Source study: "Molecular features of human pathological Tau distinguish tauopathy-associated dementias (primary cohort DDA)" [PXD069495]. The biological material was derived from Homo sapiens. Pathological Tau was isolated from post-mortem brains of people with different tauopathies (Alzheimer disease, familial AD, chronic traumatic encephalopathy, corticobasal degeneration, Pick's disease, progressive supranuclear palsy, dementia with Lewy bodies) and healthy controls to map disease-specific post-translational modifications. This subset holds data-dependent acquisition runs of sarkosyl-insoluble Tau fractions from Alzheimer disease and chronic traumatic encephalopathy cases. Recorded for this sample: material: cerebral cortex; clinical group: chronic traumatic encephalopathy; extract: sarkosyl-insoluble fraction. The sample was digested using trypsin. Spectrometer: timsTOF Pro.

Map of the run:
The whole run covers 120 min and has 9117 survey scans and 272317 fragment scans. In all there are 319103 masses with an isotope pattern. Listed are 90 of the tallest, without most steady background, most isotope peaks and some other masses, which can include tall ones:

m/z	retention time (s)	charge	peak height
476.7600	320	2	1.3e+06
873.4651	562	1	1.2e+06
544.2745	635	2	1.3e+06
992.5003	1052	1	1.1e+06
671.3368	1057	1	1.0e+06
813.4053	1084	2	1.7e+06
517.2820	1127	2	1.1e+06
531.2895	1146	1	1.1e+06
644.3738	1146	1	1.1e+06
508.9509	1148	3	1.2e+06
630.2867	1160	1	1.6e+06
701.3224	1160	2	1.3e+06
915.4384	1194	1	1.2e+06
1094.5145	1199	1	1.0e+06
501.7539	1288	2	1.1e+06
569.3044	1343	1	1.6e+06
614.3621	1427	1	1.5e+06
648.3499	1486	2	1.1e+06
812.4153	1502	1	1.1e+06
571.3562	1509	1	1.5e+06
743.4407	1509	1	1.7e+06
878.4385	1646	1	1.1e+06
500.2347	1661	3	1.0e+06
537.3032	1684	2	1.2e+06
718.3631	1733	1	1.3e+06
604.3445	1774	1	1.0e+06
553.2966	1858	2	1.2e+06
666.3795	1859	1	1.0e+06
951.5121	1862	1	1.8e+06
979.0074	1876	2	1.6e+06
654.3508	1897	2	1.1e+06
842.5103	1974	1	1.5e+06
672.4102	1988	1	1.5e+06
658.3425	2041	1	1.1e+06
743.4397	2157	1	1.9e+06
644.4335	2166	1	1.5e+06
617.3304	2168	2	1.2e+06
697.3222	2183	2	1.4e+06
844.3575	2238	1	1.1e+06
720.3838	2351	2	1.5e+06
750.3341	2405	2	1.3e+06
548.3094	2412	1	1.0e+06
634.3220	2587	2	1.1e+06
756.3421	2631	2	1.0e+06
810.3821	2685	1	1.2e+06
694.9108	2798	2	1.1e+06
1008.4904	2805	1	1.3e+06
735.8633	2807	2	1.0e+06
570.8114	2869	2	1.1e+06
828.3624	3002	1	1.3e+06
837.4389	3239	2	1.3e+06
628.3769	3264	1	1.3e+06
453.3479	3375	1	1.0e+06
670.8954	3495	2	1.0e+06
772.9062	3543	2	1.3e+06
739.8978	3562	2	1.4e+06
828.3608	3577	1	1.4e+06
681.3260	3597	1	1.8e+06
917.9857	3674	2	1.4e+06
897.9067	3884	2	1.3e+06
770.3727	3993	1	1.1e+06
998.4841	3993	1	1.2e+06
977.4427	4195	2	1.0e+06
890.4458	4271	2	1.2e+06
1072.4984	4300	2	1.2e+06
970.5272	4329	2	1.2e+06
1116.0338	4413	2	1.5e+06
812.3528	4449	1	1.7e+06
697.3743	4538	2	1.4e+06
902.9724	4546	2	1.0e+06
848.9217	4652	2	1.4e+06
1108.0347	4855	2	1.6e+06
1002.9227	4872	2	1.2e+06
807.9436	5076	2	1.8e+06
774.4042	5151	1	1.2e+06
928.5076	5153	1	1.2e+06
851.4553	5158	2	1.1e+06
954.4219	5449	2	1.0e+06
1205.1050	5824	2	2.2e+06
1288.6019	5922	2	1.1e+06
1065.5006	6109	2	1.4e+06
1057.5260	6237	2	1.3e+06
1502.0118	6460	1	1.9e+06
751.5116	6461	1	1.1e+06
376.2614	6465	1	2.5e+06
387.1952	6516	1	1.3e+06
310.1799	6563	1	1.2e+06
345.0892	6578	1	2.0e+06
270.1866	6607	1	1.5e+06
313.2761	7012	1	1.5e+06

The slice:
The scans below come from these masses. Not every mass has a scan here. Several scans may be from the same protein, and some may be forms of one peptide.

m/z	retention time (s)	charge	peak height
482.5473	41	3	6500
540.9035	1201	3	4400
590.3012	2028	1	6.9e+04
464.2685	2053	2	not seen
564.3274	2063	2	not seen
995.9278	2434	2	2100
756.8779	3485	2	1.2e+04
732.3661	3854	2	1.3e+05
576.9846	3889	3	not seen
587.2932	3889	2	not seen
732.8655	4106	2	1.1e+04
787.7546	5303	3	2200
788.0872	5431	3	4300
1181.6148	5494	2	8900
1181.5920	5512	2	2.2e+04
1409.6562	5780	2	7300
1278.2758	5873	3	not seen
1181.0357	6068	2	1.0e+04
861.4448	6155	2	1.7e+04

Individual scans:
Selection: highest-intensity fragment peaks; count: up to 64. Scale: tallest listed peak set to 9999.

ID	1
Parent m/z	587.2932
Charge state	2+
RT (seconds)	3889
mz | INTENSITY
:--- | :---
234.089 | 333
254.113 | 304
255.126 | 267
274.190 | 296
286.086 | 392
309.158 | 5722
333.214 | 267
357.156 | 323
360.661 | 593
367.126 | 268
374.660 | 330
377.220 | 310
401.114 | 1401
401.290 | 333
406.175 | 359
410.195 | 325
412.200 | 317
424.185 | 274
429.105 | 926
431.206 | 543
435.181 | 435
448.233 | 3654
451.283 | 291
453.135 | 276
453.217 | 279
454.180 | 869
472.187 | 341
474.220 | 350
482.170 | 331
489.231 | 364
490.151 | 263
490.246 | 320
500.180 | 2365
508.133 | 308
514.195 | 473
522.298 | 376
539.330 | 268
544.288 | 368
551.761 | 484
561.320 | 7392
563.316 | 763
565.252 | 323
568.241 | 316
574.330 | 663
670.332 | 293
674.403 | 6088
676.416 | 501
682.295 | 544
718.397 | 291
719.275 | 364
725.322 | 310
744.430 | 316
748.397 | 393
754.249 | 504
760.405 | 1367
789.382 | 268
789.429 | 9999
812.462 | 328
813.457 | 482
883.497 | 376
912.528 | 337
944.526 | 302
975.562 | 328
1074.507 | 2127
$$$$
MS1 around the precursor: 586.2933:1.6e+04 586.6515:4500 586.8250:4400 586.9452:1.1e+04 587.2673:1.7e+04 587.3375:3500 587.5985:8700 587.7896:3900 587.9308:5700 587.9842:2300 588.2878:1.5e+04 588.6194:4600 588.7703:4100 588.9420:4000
ID: VD(-18.01)GMDILC(+71.04)VR
P(correct): 0.85
Marked peaks: 254.113 = b3+, 274.190 = y2+, 286.086 = internal-D(-18.01)GM, 401.114 = internal-D(-18.01)GMD, 431.206 = y3-NH3+, 448.233 = y3+, 472.187 = a5+, 482.170 = b5-H2O+, 500.180 = b5+, 544.288 = y4-NH3+, 561.320 = y4+, 674.403 = y5+, 789.429 = y6+, 1074.507 = y9+

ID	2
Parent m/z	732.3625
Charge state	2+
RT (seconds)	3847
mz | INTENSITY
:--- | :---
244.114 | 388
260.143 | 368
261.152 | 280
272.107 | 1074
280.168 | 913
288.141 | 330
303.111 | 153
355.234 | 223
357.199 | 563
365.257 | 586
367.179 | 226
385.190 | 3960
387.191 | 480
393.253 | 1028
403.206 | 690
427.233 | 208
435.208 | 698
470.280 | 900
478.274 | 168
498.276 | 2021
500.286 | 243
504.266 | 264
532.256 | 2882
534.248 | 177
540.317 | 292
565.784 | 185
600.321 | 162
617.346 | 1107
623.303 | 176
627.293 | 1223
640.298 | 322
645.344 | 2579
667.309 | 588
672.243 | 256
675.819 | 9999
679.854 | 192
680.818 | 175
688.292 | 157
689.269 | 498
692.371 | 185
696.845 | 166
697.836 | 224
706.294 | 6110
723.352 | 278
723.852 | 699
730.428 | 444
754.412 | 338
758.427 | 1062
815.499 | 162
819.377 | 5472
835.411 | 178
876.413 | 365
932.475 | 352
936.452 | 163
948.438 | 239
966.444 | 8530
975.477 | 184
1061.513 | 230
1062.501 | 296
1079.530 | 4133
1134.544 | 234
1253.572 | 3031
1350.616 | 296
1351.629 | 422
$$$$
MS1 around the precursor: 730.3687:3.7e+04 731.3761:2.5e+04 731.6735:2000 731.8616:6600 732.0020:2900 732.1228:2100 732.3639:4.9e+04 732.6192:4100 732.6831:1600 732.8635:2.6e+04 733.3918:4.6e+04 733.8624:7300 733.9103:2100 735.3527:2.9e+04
ID: LPC(+71.04)IFIC(+71.04)ENNR
P(correct): 0.99
Marked peaks: 244.114 = internal-PC(+71.04)-CO, 272.107 = internal-PC(+71.04), 357.199 = a3+, 367.179 = b3-H2O+, 385.190 = b3+, 403.206 = y3+, 435.208 = internal-C(+71.04)IF, 470.280 = a4+, 498.276 = b4+, 532.256 = internal-PC(+71.04)IF, 617.346 = a5+, 627.293 = y9++, 645.344 = b5+, 667.309 = y10-NH3++, 675.819 = y10++, 688.292 = y5-H2O+, 689.269 = y5-NH3+, 706.294 = y5+, 723.352 = p-H2O++, 723.852 = p-NH3++, 730.428 = a6+, 758.427 = b6+, 819.377 = y6+, 932.475 = b7+, 948.438 = y7-H2O+, 966.444 = y7+, 1061.513 = b8+, 1062.501 = y8-NH3+, 1079.530 = y8+, 1253.572 = y9+, 1350.616 = y10+, 1351.629 = y10+ M+1

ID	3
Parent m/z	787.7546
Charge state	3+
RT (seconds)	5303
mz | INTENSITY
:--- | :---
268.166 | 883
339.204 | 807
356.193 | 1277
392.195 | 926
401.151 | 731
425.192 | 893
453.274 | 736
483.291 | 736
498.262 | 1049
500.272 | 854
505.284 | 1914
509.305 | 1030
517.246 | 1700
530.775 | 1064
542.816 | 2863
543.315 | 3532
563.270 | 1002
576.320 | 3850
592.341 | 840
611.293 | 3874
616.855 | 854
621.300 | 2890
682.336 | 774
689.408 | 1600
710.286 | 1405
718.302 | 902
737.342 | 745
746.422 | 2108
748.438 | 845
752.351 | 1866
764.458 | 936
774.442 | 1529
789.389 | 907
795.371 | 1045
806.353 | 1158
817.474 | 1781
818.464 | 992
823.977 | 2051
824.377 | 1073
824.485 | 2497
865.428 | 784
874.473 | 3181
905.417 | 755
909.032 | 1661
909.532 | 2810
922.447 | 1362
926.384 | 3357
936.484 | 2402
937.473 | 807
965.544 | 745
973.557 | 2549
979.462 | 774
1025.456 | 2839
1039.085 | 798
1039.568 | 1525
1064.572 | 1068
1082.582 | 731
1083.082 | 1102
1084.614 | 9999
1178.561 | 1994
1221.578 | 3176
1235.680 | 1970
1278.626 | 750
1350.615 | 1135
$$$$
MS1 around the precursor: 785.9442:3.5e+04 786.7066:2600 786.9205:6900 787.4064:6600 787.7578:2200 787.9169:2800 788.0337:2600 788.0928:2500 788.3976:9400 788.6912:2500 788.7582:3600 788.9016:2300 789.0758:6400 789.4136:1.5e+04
ID: NFYGGNGIVGAQVPLGAGIALAC(+71.04)K
P(correct): 0.99
Marked peaks: 268.166 = internal-PLG, 339.204 = internal-PLGA, 356.193 = internal-VGAQ, 392.195 = y3+, 505.284 = y4+, 509.305 = internal-PLGAGI, 542.816 = y11++, 543.315 = y11++ M+1, 576.320 = y5+, 592.341 = y12++, 689.408 = y6+, 710.286 = b7+, 746.422 = y7+, 806.353 = b8-NH3+, 817.474 = y8+, 874.473 = y9+, 905.417 = b9-NH3+, 922.447 = b9+, 979.462 = b10+, 1084.614 = y11+, 1178.561 = b12+

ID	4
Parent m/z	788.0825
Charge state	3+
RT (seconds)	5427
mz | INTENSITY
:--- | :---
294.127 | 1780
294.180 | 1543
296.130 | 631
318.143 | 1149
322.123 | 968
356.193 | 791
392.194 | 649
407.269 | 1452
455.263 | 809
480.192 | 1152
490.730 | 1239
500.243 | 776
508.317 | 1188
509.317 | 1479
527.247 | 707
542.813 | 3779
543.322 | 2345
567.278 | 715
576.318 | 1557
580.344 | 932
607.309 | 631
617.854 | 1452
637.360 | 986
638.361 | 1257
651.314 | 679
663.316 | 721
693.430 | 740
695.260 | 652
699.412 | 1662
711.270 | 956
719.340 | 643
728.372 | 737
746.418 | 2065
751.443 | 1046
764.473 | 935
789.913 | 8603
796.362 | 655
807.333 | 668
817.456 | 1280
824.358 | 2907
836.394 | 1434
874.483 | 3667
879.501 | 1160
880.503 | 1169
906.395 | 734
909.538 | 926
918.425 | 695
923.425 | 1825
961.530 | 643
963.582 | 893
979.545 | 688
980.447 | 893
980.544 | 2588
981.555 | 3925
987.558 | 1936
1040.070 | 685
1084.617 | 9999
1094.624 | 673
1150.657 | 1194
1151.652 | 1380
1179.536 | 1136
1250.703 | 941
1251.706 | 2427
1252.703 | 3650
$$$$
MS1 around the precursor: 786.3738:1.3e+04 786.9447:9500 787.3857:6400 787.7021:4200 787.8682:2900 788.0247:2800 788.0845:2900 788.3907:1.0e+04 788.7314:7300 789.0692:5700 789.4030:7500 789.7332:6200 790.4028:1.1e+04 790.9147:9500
Relative to scan 3, the neutral mass is about 0.98 Da heavier. Recurring here: that scan's y3+, y5+, y7+, y8+, y9+, y11+ and y11++. Shifted by that mass: scan 3's b7+ to 711.270, b9+ to 923.425, b10+ to 980.447, b12+ to 1179.536.
ID: NFYGGN(+0.98)GIVGAQVPLGAGIALAC(+71.04)K
P(correct): 0.90
Alternative assignments: N(+0.98)FYGGNGIVGAQVPLGAGIALAC(+71.04)K [0.05]
These differ only in where the modification sits.
Marked peaks for the leading candidate: 356.193 = internal-VGAQ, 392.194 = y3+, 542.813 = y11++, 576.318 = y5+, 711.270 = b7+, 746.418 = y7+, 796.362 = a8+, 807.333 = b8-NH3+, 817.456 = y8+, 824.358 = b8+, 874.483 = y9+, 906.395 = b9-NH3+, 923.425 = b9+, 980.447 = b10+, 987.558 = y10+, 1084.617 = y11+, 1179.536 = b12+

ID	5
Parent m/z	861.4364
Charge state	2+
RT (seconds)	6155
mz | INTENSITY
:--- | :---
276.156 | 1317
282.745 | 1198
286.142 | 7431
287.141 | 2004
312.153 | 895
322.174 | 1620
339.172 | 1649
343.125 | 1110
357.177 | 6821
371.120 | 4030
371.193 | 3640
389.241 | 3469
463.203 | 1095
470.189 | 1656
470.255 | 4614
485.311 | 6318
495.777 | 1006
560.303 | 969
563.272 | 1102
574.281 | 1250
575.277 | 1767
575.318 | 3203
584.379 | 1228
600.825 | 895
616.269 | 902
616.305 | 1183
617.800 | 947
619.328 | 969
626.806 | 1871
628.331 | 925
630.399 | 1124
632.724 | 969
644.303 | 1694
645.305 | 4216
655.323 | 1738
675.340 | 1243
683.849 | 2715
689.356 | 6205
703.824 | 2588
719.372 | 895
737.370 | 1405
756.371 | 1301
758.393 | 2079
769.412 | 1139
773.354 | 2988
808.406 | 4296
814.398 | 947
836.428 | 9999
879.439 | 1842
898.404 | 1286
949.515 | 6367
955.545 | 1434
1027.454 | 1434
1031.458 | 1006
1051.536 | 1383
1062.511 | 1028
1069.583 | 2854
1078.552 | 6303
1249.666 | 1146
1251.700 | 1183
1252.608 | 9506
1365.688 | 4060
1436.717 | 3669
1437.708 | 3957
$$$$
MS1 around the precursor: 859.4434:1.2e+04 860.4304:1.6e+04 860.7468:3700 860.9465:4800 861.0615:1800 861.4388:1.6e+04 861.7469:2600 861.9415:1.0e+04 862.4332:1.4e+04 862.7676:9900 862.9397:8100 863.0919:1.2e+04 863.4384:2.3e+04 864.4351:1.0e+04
ID: DAVALC(+71.04)ELFNWLEK
P(correct): 0.99
Marked peaks: 276.156 = y2+, 286.142 = b3+, 339.172 = b4-H2O+, 357.177 = b4+, 389.241 = y3+, 470.255 = b5+, 575.318 = y4+, 617.800 = y9-H2O++, 626.806 = y9++, 644.303 = b6+, 689.356 = y5+, 773.354 = b7+, 836.428 = y6+, 949.515 = y7+, 1078.552 = y8+, 1252.608 = y9+, 1365.688 = y10+, 1436.717 = y11+, 1437.708 = y11+ M+1

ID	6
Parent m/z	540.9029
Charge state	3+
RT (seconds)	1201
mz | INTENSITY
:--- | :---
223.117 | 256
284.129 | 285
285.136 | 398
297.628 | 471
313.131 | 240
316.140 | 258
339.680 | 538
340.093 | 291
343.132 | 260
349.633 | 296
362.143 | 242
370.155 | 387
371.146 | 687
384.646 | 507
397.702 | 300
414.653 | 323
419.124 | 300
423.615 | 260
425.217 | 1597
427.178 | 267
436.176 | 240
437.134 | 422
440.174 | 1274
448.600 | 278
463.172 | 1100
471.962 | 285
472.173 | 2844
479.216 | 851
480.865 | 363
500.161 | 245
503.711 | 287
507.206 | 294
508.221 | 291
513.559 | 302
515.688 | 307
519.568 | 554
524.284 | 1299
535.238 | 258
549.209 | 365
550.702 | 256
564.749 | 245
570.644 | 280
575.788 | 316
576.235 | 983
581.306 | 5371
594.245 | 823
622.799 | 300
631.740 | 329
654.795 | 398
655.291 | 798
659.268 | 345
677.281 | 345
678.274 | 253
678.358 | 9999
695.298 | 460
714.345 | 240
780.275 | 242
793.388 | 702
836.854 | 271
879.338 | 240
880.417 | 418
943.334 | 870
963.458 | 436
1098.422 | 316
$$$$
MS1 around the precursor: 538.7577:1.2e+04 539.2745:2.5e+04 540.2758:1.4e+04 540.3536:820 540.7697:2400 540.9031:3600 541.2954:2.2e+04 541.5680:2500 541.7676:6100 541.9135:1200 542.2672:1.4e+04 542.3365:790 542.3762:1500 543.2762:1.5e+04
ID: (+27.99)-YHGHSMSDPGVSYR
P(correct): 0.30
Alternative assignments: YHGHS(+27.99)MSDPGVSYR [0.05]
These differ only in where the modification sits.
Marked peaks for the leading candidate: 339.680 = y6++, 362.143 = b6-H2O++, 371.146 = b6++, 414.653 = b7++, 425.217 = y3+, 463.172 = b8-H2O++, 472.173 = b8++, 524.284 = y4+, 549.209 = b10++, 581.306 = y5+, 678.358 = y6+, 793.388 = y7+, 880.417 = y8+, 943.334 = b8+

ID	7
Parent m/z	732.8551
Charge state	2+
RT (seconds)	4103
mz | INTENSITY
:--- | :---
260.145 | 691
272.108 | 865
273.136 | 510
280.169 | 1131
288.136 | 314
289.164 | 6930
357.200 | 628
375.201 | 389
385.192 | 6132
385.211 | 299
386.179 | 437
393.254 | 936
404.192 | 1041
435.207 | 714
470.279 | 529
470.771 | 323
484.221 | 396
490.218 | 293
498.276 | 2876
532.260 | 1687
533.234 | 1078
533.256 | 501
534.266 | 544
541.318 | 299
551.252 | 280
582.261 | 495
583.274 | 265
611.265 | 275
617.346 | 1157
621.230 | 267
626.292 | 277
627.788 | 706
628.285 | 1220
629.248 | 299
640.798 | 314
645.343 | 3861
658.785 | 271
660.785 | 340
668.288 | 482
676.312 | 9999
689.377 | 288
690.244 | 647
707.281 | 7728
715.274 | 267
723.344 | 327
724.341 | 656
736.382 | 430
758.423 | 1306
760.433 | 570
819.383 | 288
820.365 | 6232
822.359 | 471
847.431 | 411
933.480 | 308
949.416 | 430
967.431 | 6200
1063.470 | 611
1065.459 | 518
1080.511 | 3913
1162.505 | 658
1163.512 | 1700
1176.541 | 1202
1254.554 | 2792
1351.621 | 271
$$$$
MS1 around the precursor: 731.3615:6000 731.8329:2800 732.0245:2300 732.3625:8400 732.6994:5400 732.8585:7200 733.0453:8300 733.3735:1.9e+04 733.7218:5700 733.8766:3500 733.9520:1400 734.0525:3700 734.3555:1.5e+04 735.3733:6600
Relative to scan 2, this peptide measures about 0.99 Da heavier. The peaks in common include that scan's b3+, b4+, b5+ and b6+. Shifted by that mass: scan 2's y3+ to 404.192, y5+ to 707.281, y6+ to 820.365, y7+ to 967.431, y8+ to 1080.511.
ID: LPC(+71.04)IFIC(+71.04)EN(+0.98)NR
P(correct): 0.98
Marked peaks: 272.108 = internal-PC(+71.04), 289.164 = y2+, 357.200 = a3+, 385.192 = b3+, 386.179 = y3-H2O+, 404.192 = y3+, 435.207 = internal-C(+71.04)IF, 470.279 = a4+, 484.221 = y7++, 498.276 = b4+, 532.260 = internal-PC(+71.04)IF, 533.234 = y4+, 617.346 = a5+, 627.788 = y9++, 645.343 = b5+, 676.312 = y10++, 690.244 = y5-NH3+, 707.281 = y5+, 724.341 = p-NH3++, 758.423 = b6+, 820.365 = y6+, 949.416 = y7-H2O+, 967.431 = y7+, 1080.511 = y8+, 1176.541 = b9+, 1254.554 = y9+, 1351.621 = y10+

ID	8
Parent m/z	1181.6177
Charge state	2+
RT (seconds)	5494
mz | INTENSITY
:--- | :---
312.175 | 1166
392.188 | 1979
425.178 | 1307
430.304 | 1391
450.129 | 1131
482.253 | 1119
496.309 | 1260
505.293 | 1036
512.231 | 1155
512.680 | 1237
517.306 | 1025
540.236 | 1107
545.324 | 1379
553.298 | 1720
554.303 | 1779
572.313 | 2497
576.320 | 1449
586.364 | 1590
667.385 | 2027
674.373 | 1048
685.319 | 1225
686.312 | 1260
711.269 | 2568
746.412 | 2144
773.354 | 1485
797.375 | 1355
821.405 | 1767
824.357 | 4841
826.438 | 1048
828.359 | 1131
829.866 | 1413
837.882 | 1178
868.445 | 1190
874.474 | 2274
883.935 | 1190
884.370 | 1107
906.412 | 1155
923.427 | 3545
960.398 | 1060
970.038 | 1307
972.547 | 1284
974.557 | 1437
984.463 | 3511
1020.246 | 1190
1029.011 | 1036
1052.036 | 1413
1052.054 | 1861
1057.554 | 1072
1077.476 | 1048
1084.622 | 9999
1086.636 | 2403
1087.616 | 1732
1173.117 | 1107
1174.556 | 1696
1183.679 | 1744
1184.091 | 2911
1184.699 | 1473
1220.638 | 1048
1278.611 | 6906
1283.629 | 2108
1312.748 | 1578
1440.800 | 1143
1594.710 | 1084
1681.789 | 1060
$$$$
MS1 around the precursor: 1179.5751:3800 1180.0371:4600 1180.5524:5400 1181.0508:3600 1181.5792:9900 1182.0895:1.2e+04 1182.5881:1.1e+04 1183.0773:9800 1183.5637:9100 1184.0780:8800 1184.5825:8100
The same neutral mass as scan 4, at another charge. The peaks in common include that scan's b7+, b8+, b9+, y3+, y5+, y7+, y9+ and y11+.
ID: NFYGGN(+0.98)GIVGAQVPLGAGIALAC(+71.04)K
P(correct): 0.85
Marked peaks: 392.188 = y3+, 425.178 = b3+, 576.320 = y5+, 711.269 = b7+, 746.412 = y7+, 824.357 = b8+, 874.474 = y9+, 906.412 = b9-NH3+, 923.427 = b9+, 1084.622 = y11+, 1173.117 = p-NH3++, 1183.679 = y12+, 1278.611 = b13+

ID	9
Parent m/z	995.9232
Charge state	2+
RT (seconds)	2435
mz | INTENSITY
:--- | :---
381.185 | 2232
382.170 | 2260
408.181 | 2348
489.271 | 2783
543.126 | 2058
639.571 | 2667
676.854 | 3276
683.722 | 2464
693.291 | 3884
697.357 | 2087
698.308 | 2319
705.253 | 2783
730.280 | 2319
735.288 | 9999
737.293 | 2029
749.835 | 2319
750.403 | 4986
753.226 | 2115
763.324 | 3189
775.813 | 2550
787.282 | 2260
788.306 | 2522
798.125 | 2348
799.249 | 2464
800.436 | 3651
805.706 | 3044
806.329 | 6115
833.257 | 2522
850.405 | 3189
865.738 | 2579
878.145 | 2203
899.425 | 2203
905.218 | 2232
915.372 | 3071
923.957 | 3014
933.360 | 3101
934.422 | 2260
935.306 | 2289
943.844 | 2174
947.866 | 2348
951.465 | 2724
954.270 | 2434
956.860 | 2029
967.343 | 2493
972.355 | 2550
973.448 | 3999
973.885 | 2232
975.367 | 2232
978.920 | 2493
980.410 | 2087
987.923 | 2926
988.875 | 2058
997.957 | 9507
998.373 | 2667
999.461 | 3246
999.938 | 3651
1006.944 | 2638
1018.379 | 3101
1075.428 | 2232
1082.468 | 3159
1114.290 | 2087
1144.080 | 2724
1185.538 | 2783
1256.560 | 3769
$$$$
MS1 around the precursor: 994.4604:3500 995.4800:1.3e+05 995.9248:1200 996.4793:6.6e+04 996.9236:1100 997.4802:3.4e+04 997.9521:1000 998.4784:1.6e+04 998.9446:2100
ID: PSGDAHQSEYIAPC(+71.04)DC(+71.04)R
P(correct): 0.25
Marked peaks: 693.291 = b7+, 735.288 = y5+, 788.306 = y6-H2O+, 806.329 = y6+, 1082.468 = y8+, 1185.538 = b11+, 1256.560 = b12+

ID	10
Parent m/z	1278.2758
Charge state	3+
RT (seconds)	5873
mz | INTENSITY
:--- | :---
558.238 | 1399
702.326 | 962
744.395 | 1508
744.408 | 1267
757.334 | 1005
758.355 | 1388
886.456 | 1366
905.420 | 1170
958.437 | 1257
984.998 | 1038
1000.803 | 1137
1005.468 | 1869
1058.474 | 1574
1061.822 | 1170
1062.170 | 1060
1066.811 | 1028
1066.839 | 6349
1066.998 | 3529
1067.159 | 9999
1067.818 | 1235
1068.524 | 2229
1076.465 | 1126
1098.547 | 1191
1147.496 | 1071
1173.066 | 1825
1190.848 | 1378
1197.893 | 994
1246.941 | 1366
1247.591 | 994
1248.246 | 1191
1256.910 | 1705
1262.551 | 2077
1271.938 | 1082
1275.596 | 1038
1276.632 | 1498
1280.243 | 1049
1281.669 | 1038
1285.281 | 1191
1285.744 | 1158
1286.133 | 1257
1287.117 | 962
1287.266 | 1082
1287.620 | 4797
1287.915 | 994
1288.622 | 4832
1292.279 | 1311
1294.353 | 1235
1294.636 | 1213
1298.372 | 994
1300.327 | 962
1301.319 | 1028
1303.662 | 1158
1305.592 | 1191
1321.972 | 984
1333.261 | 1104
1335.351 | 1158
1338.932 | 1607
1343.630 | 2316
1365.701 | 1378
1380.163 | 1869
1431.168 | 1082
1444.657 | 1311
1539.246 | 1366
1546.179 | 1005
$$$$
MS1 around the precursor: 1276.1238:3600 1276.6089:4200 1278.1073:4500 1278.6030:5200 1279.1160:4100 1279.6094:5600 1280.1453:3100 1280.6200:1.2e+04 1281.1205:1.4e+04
ID: EIEDAAQFATADPEPPLEELGYHIYSSDPPFEVR
P(correct): 0.60
Marked peaks: 558.238 = b5+, 744.408 = y6+, 757.334 = b7+, 1058.474 = b10-H2O+, 1173.066 = y20++, 1262.551 = b12+, 1286.133 = y22++, 1343.630 = y23++

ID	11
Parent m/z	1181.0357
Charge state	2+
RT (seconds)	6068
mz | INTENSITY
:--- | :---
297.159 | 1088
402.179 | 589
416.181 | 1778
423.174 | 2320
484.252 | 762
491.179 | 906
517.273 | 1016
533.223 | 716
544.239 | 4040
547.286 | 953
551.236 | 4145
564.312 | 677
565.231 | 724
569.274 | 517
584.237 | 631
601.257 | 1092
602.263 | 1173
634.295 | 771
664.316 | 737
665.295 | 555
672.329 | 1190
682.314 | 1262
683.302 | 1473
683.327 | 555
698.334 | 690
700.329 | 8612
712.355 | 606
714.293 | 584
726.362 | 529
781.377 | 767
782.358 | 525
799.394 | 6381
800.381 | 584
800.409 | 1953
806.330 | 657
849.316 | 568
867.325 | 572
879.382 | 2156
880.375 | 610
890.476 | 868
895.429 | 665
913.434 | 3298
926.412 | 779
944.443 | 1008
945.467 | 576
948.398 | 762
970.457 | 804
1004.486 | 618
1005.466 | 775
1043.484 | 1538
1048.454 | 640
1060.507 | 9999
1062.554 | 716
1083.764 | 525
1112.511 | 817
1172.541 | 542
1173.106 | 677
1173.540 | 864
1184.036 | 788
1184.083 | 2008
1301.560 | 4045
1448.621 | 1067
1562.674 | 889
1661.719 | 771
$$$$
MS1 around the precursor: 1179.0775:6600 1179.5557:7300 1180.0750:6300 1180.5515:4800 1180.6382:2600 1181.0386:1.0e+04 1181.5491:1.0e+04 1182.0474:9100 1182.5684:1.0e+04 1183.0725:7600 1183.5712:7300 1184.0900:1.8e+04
ID: DTAQQGVVNFPYDDFIQC(+71.04)VM
P(correct): 0.99
Marked peaks: 402.179 = internal-QC(+71.04)V, 416.181 = b4+, 423.174 = y3+, 491.179 = internal-PYDD, 533.223 = y4-H2O+, 544.239 = b5+, 551.236 = y4+, 584.237 = b6-NH3+, 601.257 = b6+, 664.316 = y5+, 672.329 = a7+, 682.314 = b7-H2O+, 683.302 = b7-NH3+, 700.329 = b7+, 781.377 = b8-H2O+, 782.358 = b8-NH3+, 799.394 = b8+, 895.429 = b9-H2O+, 913.434 = b9+, 926.412 = y7+, 1043.484 = b10-NH3+, 1060.507 = b10+, 1301.560 = y10+, 1448.621 = y11+, 1562.674 = y12+, 1661.719 = y13+

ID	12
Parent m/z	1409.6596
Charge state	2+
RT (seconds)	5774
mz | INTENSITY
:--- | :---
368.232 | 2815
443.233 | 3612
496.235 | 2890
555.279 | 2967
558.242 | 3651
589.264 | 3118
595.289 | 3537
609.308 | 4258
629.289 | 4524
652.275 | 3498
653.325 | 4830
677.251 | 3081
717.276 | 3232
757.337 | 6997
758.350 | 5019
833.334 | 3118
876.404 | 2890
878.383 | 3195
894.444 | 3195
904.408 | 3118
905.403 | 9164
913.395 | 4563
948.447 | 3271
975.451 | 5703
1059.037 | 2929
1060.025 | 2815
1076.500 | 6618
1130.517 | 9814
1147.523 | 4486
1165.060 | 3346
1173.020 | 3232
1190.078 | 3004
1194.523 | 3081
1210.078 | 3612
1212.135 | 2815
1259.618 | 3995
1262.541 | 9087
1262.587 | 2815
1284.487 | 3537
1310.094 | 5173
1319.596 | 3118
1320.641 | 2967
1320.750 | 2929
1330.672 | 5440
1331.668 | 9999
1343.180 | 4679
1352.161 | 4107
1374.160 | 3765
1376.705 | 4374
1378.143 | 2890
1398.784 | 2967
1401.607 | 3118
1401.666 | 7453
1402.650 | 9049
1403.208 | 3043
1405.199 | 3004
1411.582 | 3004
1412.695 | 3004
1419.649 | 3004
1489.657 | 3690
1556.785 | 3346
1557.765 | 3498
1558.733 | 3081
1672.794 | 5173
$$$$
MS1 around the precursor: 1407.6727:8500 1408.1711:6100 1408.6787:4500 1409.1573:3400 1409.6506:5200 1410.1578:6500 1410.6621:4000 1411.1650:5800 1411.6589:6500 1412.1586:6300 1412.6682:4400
ID: EIEDAAQFATADPEPPLEELGYHIY
P(correct): 0.95
Marked peaks: 558.242 = b5+, 595.289 = y4+, 629.289 = b6+, 757.337 = b7+, 894.444 = y7+, 904.408 = b8+, 975.451 = b9+, 1076.500 = b10+, 1130.517 = b11-NH3+, 1147.523 = b11+, 1262.541 = b12+, 1262.587 = b23++, 1310.094 = b24-H2O++, 1330.672 = y11+, 1556.785 = y13+

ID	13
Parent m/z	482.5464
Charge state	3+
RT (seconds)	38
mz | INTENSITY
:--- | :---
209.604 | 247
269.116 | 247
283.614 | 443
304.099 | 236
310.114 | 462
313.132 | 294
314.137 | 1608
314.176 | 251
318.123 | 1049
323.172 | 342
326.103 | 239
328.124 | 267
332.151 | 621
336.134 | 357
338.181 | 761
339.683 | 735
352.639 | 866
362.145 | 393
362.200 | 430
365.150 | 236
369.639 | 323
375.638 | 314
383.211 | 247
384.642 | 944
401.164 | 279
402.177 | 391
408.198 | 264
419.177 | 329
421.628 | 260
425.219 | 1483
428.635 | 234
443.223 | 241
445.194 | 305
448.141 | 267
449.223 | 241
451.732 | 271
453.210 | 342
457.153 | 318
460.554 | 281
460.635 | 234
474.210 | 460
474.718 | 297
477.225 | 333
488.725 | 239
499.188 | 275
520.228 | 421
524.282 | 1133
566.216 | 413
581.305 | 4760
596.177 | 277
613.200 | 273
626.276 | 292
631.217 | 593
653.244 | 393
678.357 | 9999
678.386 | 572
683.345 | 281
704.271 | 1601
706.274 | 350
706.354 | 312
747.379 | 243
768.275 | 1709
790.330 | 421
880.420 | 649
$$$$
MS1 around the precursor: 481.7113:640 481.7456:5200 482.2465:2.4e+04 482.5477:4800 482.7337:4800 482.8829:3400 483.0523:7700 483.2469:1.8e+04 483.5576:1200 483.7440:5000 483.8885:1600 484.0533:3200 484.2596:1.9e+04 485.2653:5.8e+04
ID: HGHSM(+15.99)SDPGVSYR
P(correct): 0.99
Marked peaks: 283.614 = b5++, 314.137 = b3-H2O+, 318.123 = b6-H2O++, 332.151 = b3+, 338.181 = y2+, 339.683 = y6++, 375.638 = b7-H2O++, 384.642 = b7++, 401.164 = b4-H2O+, 419.177 = b4+, 425.219 = y3+, 524.282 = y4+, 566.216 = b5+, 581.305 = y5+, 626.276 = y11++, 653.244 = b6+, 678.357 = y6+, 768.275 = b7+, 880.420 = y8+

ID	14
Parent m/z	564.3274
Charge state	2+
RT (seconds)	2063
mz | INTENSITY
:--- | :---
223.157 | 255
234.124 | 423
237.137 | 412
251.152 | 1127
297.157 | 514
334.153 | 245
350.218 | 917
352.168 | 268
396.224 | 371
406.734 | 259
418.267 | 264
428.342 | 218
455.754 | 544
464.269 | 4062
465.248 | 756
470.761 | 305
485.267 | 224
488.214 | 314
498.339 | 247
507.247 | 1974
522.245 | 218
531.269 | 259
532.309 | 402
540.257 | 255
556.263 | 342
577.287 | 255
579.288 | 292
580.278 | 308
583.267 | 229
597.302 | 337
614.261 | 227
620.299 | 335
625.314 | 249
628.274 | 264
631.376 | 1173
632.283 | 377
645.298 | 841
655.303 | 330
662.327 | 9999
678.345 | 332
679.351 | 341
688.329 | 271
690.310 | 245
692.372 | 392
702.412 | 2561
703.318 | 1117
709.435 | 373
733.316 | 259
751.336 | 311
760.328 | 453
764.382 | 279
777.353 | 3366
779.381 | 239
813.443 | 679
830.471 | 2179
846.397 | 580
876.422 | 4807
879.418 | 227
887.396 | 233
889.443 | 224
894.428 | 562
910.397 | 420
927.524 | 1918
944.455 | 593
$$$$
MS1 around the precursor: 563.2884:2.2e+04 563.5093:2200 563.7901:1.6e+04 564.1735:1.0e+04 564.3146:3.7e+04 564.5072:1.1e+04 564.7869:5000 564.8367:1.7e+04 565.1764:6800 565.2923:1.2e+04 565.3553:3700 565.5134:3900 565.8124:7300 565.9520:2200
ID: LSPQAVNSIAK
P(correct): 0.99
Marked peaks: 297.157 = internal-PQA, 396.224 = internal-PQAV, 406.734 = y8-H2O++, 418.267 = y4+, 455.754 = y9-NH3++, 464.269 = y9++, 532.309 = y5+, 597.302 = internal-PQAVNS, 631.376 = y6+, 692.372 = b7-H2O+, 702.412 = y7+, 813.443 = y8-NH3+, 830.471 = y8+, 927.524 = y9+
Probable second peptide in the scan: LHVDPENFR/2 at m/z 563.79, with 251.152 = b2+, 350.218 = b3+, 465.248 = b4+, 662.327 = y5+, 777.353 = y6+, 876.422 = y7+

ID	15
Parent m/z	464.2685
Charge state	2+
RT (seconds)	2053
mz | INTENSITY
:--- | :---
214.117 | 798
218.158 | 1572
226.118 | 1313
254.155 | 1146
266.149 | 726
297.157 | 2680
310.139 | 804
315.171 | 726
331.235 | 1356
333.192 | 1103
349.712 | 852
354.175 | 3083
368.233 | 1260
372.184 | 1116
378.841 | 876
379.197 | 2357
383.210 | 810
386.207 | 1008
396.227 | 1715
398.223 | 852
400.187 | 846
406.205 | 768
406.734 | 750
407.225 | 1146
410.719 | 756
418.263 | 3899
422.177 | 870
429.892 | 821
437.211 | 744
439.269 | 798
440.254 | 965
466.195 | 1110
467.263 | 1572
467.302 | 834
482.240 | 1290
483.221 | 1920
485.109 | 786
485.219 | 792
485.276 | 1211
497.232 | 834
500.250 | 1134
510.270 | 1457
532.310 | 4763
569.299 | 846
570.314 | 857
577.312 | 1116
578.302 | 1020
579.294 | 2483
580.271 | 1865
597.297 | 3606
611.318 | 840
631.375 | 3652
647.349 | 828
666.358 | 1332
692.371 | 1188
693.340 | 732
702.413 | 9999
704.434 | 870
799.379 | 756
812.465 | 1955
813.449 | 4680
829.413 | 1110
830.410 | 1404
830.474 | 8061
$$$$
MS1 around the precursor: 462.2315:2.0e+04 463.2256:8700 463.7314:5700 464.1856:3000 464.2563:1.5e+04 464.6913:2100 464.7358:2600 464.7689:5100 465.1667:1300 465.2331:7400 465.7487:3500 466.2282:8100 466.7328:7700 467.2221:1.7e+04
Relative to scan 14, the neutral mass is about 200.12 Da lighter. Shared peaks include scan 14's y4+, y5+, y6+, y7+ and y8+.
ID: PQAVNSIAK
P(correct): 0.99
Marked peaks: 214.117 = internal-VN, 226.118 = b2+, 297.157 = b3+, 331.235 = y3+, 379.197 = b4-NH3+, 386.207 = internal-NSIA, 396.227 = b4+, 406.734 = y8-H2O++, 407.225 = y8-NH3++, 418.263 = y4+, 510.270 = b5+, 532.310 = y5+, 579.294 = b6-H2O+, 580.271 = b6-NH3+, 597.297 = b6+, 631.375 = y6+, 692.371 = b7-H2O+, 702.413 = y7+, 812.465 = y8-H2O+, 813.449 = y8-NH3+, 830.474 = y8+

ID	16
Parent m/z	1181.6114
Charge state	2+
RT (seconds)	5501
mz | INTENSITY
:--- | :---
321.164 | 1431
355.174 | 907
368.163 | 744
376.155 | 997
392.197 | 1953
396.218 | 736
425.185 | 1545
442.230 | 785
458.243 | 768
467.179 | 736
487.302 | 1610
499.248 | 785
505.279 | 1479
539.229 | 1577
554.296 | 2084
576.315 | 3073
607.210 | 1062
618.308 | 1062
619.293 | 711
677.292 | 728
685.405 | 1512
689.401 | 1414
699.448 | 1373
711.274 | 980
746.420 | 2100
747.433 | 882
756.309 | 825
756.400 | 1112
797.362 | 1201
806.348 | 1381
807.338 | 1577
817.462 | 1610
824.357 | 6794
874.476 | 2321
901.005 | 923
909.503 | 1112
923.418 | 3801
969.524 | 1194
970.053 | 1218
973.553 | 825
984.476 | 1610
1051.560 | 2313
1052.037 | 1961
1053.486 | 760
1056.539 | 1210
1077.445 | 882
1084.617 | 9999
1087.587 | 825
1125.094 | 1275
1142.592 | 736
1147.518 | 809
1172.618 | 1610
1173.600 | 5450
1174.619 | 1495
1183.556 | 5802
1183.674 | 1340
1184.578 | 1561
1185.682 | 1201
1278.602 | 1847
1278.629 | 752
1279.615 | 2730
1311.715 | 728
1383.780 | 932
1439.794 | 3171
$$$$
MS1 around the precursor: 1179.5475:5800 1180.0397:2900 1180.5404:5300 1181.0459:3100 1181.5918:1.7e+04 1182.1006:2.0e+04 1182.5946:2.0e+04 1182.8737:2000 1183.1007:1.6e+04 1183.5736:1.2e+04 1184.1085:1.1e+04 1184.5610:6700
The same precursor as scan 8 and at about the same time. The peaks in common include that scan's b9+, b13+, y3+, y5+, y7+, y9+, y11+ and y12+.
ID: NFYGGN(+0.98)GIVGAQVPLGAGIALAC(+71.04)K
P(correct): 0.95
Marked peaks: 321.164 = y2+, 368.163 = internal-FYG, 392.197 = y3+, 425.185 = b3+, 505.279 = y4+, 539.229 = b5+, 576.315 = y5+, 689.401 = y6+, 711.274 = b7+, 746.420 = y7+, 806.348 = b8-H2O+, 807.338 = b8-NH3+, 817.462 = y8+, 824.357 = b8+, 874.476 = y9+, 923.418 = b9+, 969.524 = y21++, 1084.617 = y11+, 1172.618 = p-H2O++, 1183.674 = y12+, 1278.602 = b13+, 1279.615 = b13+ M+1, 1439.794 = y15+

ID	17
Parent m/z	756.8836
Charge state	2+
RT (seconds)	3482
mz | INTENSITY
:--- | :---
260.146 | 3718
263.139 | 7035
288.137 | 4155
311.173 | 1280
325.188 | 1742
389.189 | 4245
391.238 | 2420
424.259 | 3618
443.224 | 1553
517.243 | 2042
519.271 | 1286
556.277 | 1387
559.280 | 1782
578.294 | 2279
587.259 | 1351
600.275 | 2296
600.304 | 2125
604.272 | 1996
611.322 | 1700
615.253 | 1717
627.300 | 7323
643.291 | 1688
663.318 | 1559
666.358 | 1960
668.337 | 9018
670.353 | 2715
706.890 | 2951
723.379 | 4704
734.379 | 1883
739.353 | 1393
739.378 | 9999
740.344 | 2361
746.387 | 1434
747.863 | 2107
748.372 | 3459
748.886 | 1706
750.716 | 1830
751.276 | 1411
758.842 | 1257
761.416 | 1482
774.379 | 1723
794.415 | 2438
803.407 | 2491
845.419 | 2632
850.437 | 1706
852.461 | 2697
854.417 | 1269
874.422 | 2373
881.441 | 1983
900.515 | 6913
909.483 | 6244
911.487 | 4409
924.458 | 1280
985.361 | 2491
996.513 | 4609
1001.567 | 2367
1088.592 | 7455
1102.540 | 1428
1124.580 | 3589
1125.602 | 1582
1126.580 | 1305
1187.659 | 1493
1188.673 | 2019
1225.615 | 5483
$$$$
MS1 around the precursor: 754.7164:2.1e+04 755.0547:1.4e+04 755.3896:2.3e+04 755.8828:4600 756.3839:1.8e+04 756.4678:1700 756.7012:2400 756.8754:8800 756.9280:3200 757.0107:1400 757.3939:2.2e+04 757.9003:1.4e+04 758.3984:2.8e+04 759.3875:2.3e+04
ID: C(+71.04)LTQSGIAGGYKPF
P(correct): 0.99
Marked peaks: 260.146 = a2+, 263.139 = y2+, 288.137 = b2+, 389.189 = b3+, 391.238 = y3+, 517.243 = b4+, 604.272 = b5+, 611.322 = y5+, 643.291 = b6-H2O+, 668.337 = y6+, 739.378 = y7+, 746.387 = a7+, 747.863 = p-H2O++, 748.372 = p-NH3++, 774.379 = b7+, 845.419 = b8+, 852.461 = y8+, 909.483 = y9+, 996.513 = y10+, 1124.580 = y11+, 1225.615 = y12+

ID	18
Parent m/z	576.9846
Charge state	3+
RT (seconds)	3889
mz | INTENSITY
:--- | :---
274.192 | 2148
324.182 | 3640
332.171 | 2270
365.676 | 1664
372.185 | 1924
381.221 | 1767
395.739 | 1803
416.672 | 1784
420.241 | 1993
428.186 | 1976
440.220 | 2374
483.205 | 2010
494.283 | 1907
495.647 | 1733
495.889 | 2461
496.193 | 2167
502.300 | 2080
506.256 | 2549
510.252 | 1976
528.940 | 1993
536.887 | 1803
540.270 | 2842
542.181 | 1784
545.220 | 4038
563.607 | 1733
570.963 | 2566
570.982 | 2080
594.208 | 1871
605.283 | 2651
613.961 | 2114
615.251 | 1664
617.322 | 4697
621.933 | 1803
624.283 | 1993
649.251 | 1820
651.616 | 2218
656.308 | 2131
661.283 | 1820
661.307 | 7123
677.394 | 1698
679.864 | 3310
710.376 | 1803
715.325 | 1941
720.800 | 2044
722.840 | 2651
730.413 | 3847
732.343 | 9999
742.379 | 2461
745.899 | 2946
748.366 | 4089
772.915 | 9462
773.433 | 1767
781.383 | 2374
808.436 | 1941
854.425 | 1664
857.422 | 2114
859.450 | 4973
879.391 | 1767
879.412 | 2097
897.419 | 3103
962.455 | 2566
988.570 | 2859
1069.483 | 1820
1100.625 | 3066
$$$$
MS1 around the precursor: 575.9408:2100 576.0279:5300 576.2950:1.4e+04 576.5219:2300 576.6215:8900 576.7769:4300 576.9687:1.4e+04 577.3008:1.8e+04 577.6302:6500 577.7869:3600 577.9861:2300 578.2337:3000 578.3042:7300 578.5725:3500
ID: LASVEELKEIDVEVR
P(correct): 0.99
Marked peaks: 274.192 = y2+, 494.283 = y8++, 502.300 = y4+, 570.982 = p-H2O+++, 617.322 = y5+, 679.864 = y11++, 730.413 = y6+, 772.915 = y13++, 808.436 = y14++, 859.450 = y7+, 1100.625 = y9+

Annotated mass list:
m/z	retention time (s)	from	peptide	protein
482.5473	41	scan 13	HGHSM(+15.99)SDPGVSYR	PDHA1 (or a close relative)
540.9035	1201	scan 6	(+27.99)-YHGHSMSDPGVSYR (only a guess)	PDHA1 (or a close relative), if the peptide is right
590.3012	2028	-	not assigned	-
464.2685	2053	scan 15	PQAVNSIAK	SRI
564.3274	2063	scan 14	LSPQAVNSIAK	SRI
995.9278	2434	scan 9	PSGDAHQSEYIAPC(+71.04)DC(+71.04)R (only a guess)	XPNPEP1, if the peptide is right
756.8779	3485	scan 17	C(+71.04)LTQSGIAGGYKPF	SRI
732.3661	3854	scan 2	LPC(+71.04)IFIC(+71.04)ENNR	PDHA1
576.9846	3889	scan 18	LASVEELKEIDVEVR	PDHA1
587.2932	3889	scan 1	VD(-18.01)GMDILC(+71.04)VR	PDHA1
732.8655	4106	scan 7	LPC(+71.04)IFIC(+71.04)EN(+0.98)NR	PDHA1
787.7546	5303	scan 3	NFYGGNGIVGAQVPLGAGIALAC(+71.04)K	PDHA1
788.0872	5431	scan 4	NFYGGN(+0.98)GIVGAQVPLGAGIALAC(+71.04)K (site uncertain)	PDHA1
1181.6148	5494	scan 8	NFYGGN(+0.98)GIVGAQVPLGAGIALAC(+71.04)K	PDHA1
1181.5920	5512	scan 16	NFYGGN(+0.98)GIVGAQVPLGAGIALAC(+71.04)K	PDHA1
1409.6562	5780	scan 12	EIEDAAQFATADPEPPLEELGYHIY	PDHA1
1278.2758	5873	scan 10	EIEDAAQFATADPEPPLEELGYHIYSSDPPFEVR (uncertain)	PDHA1, if the peptide is right
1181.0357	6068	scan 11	DTAQQGVVNFPYDDFIQC(+71.04)VM	SRI
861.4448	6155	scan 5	DAVALC(+71.04)ELFNWLEK	XPNPEP1

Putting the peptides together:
- Scans 1, 2, 3, 4, 7, 8, 12, 13, 16 and 18: 6 peptides of Pyruvate dehydrogenase E1 component subunit alpha, somatic form, mitochondrial (PDHA1, P08559). These scans cover residues 159-182, 216-226, 254-263, 290-302, 329-343 and 345-369 of its 390 residues. 1 of the peptides could also come from a close relative. Scans 6 and 10 may belong here too.
- Scans 11, 14, 15 and 17: 4 peptides of Sorcin (SRI, P30626). These scans cover residues 57-70, 136-146 and 177-196 of its 198 residues.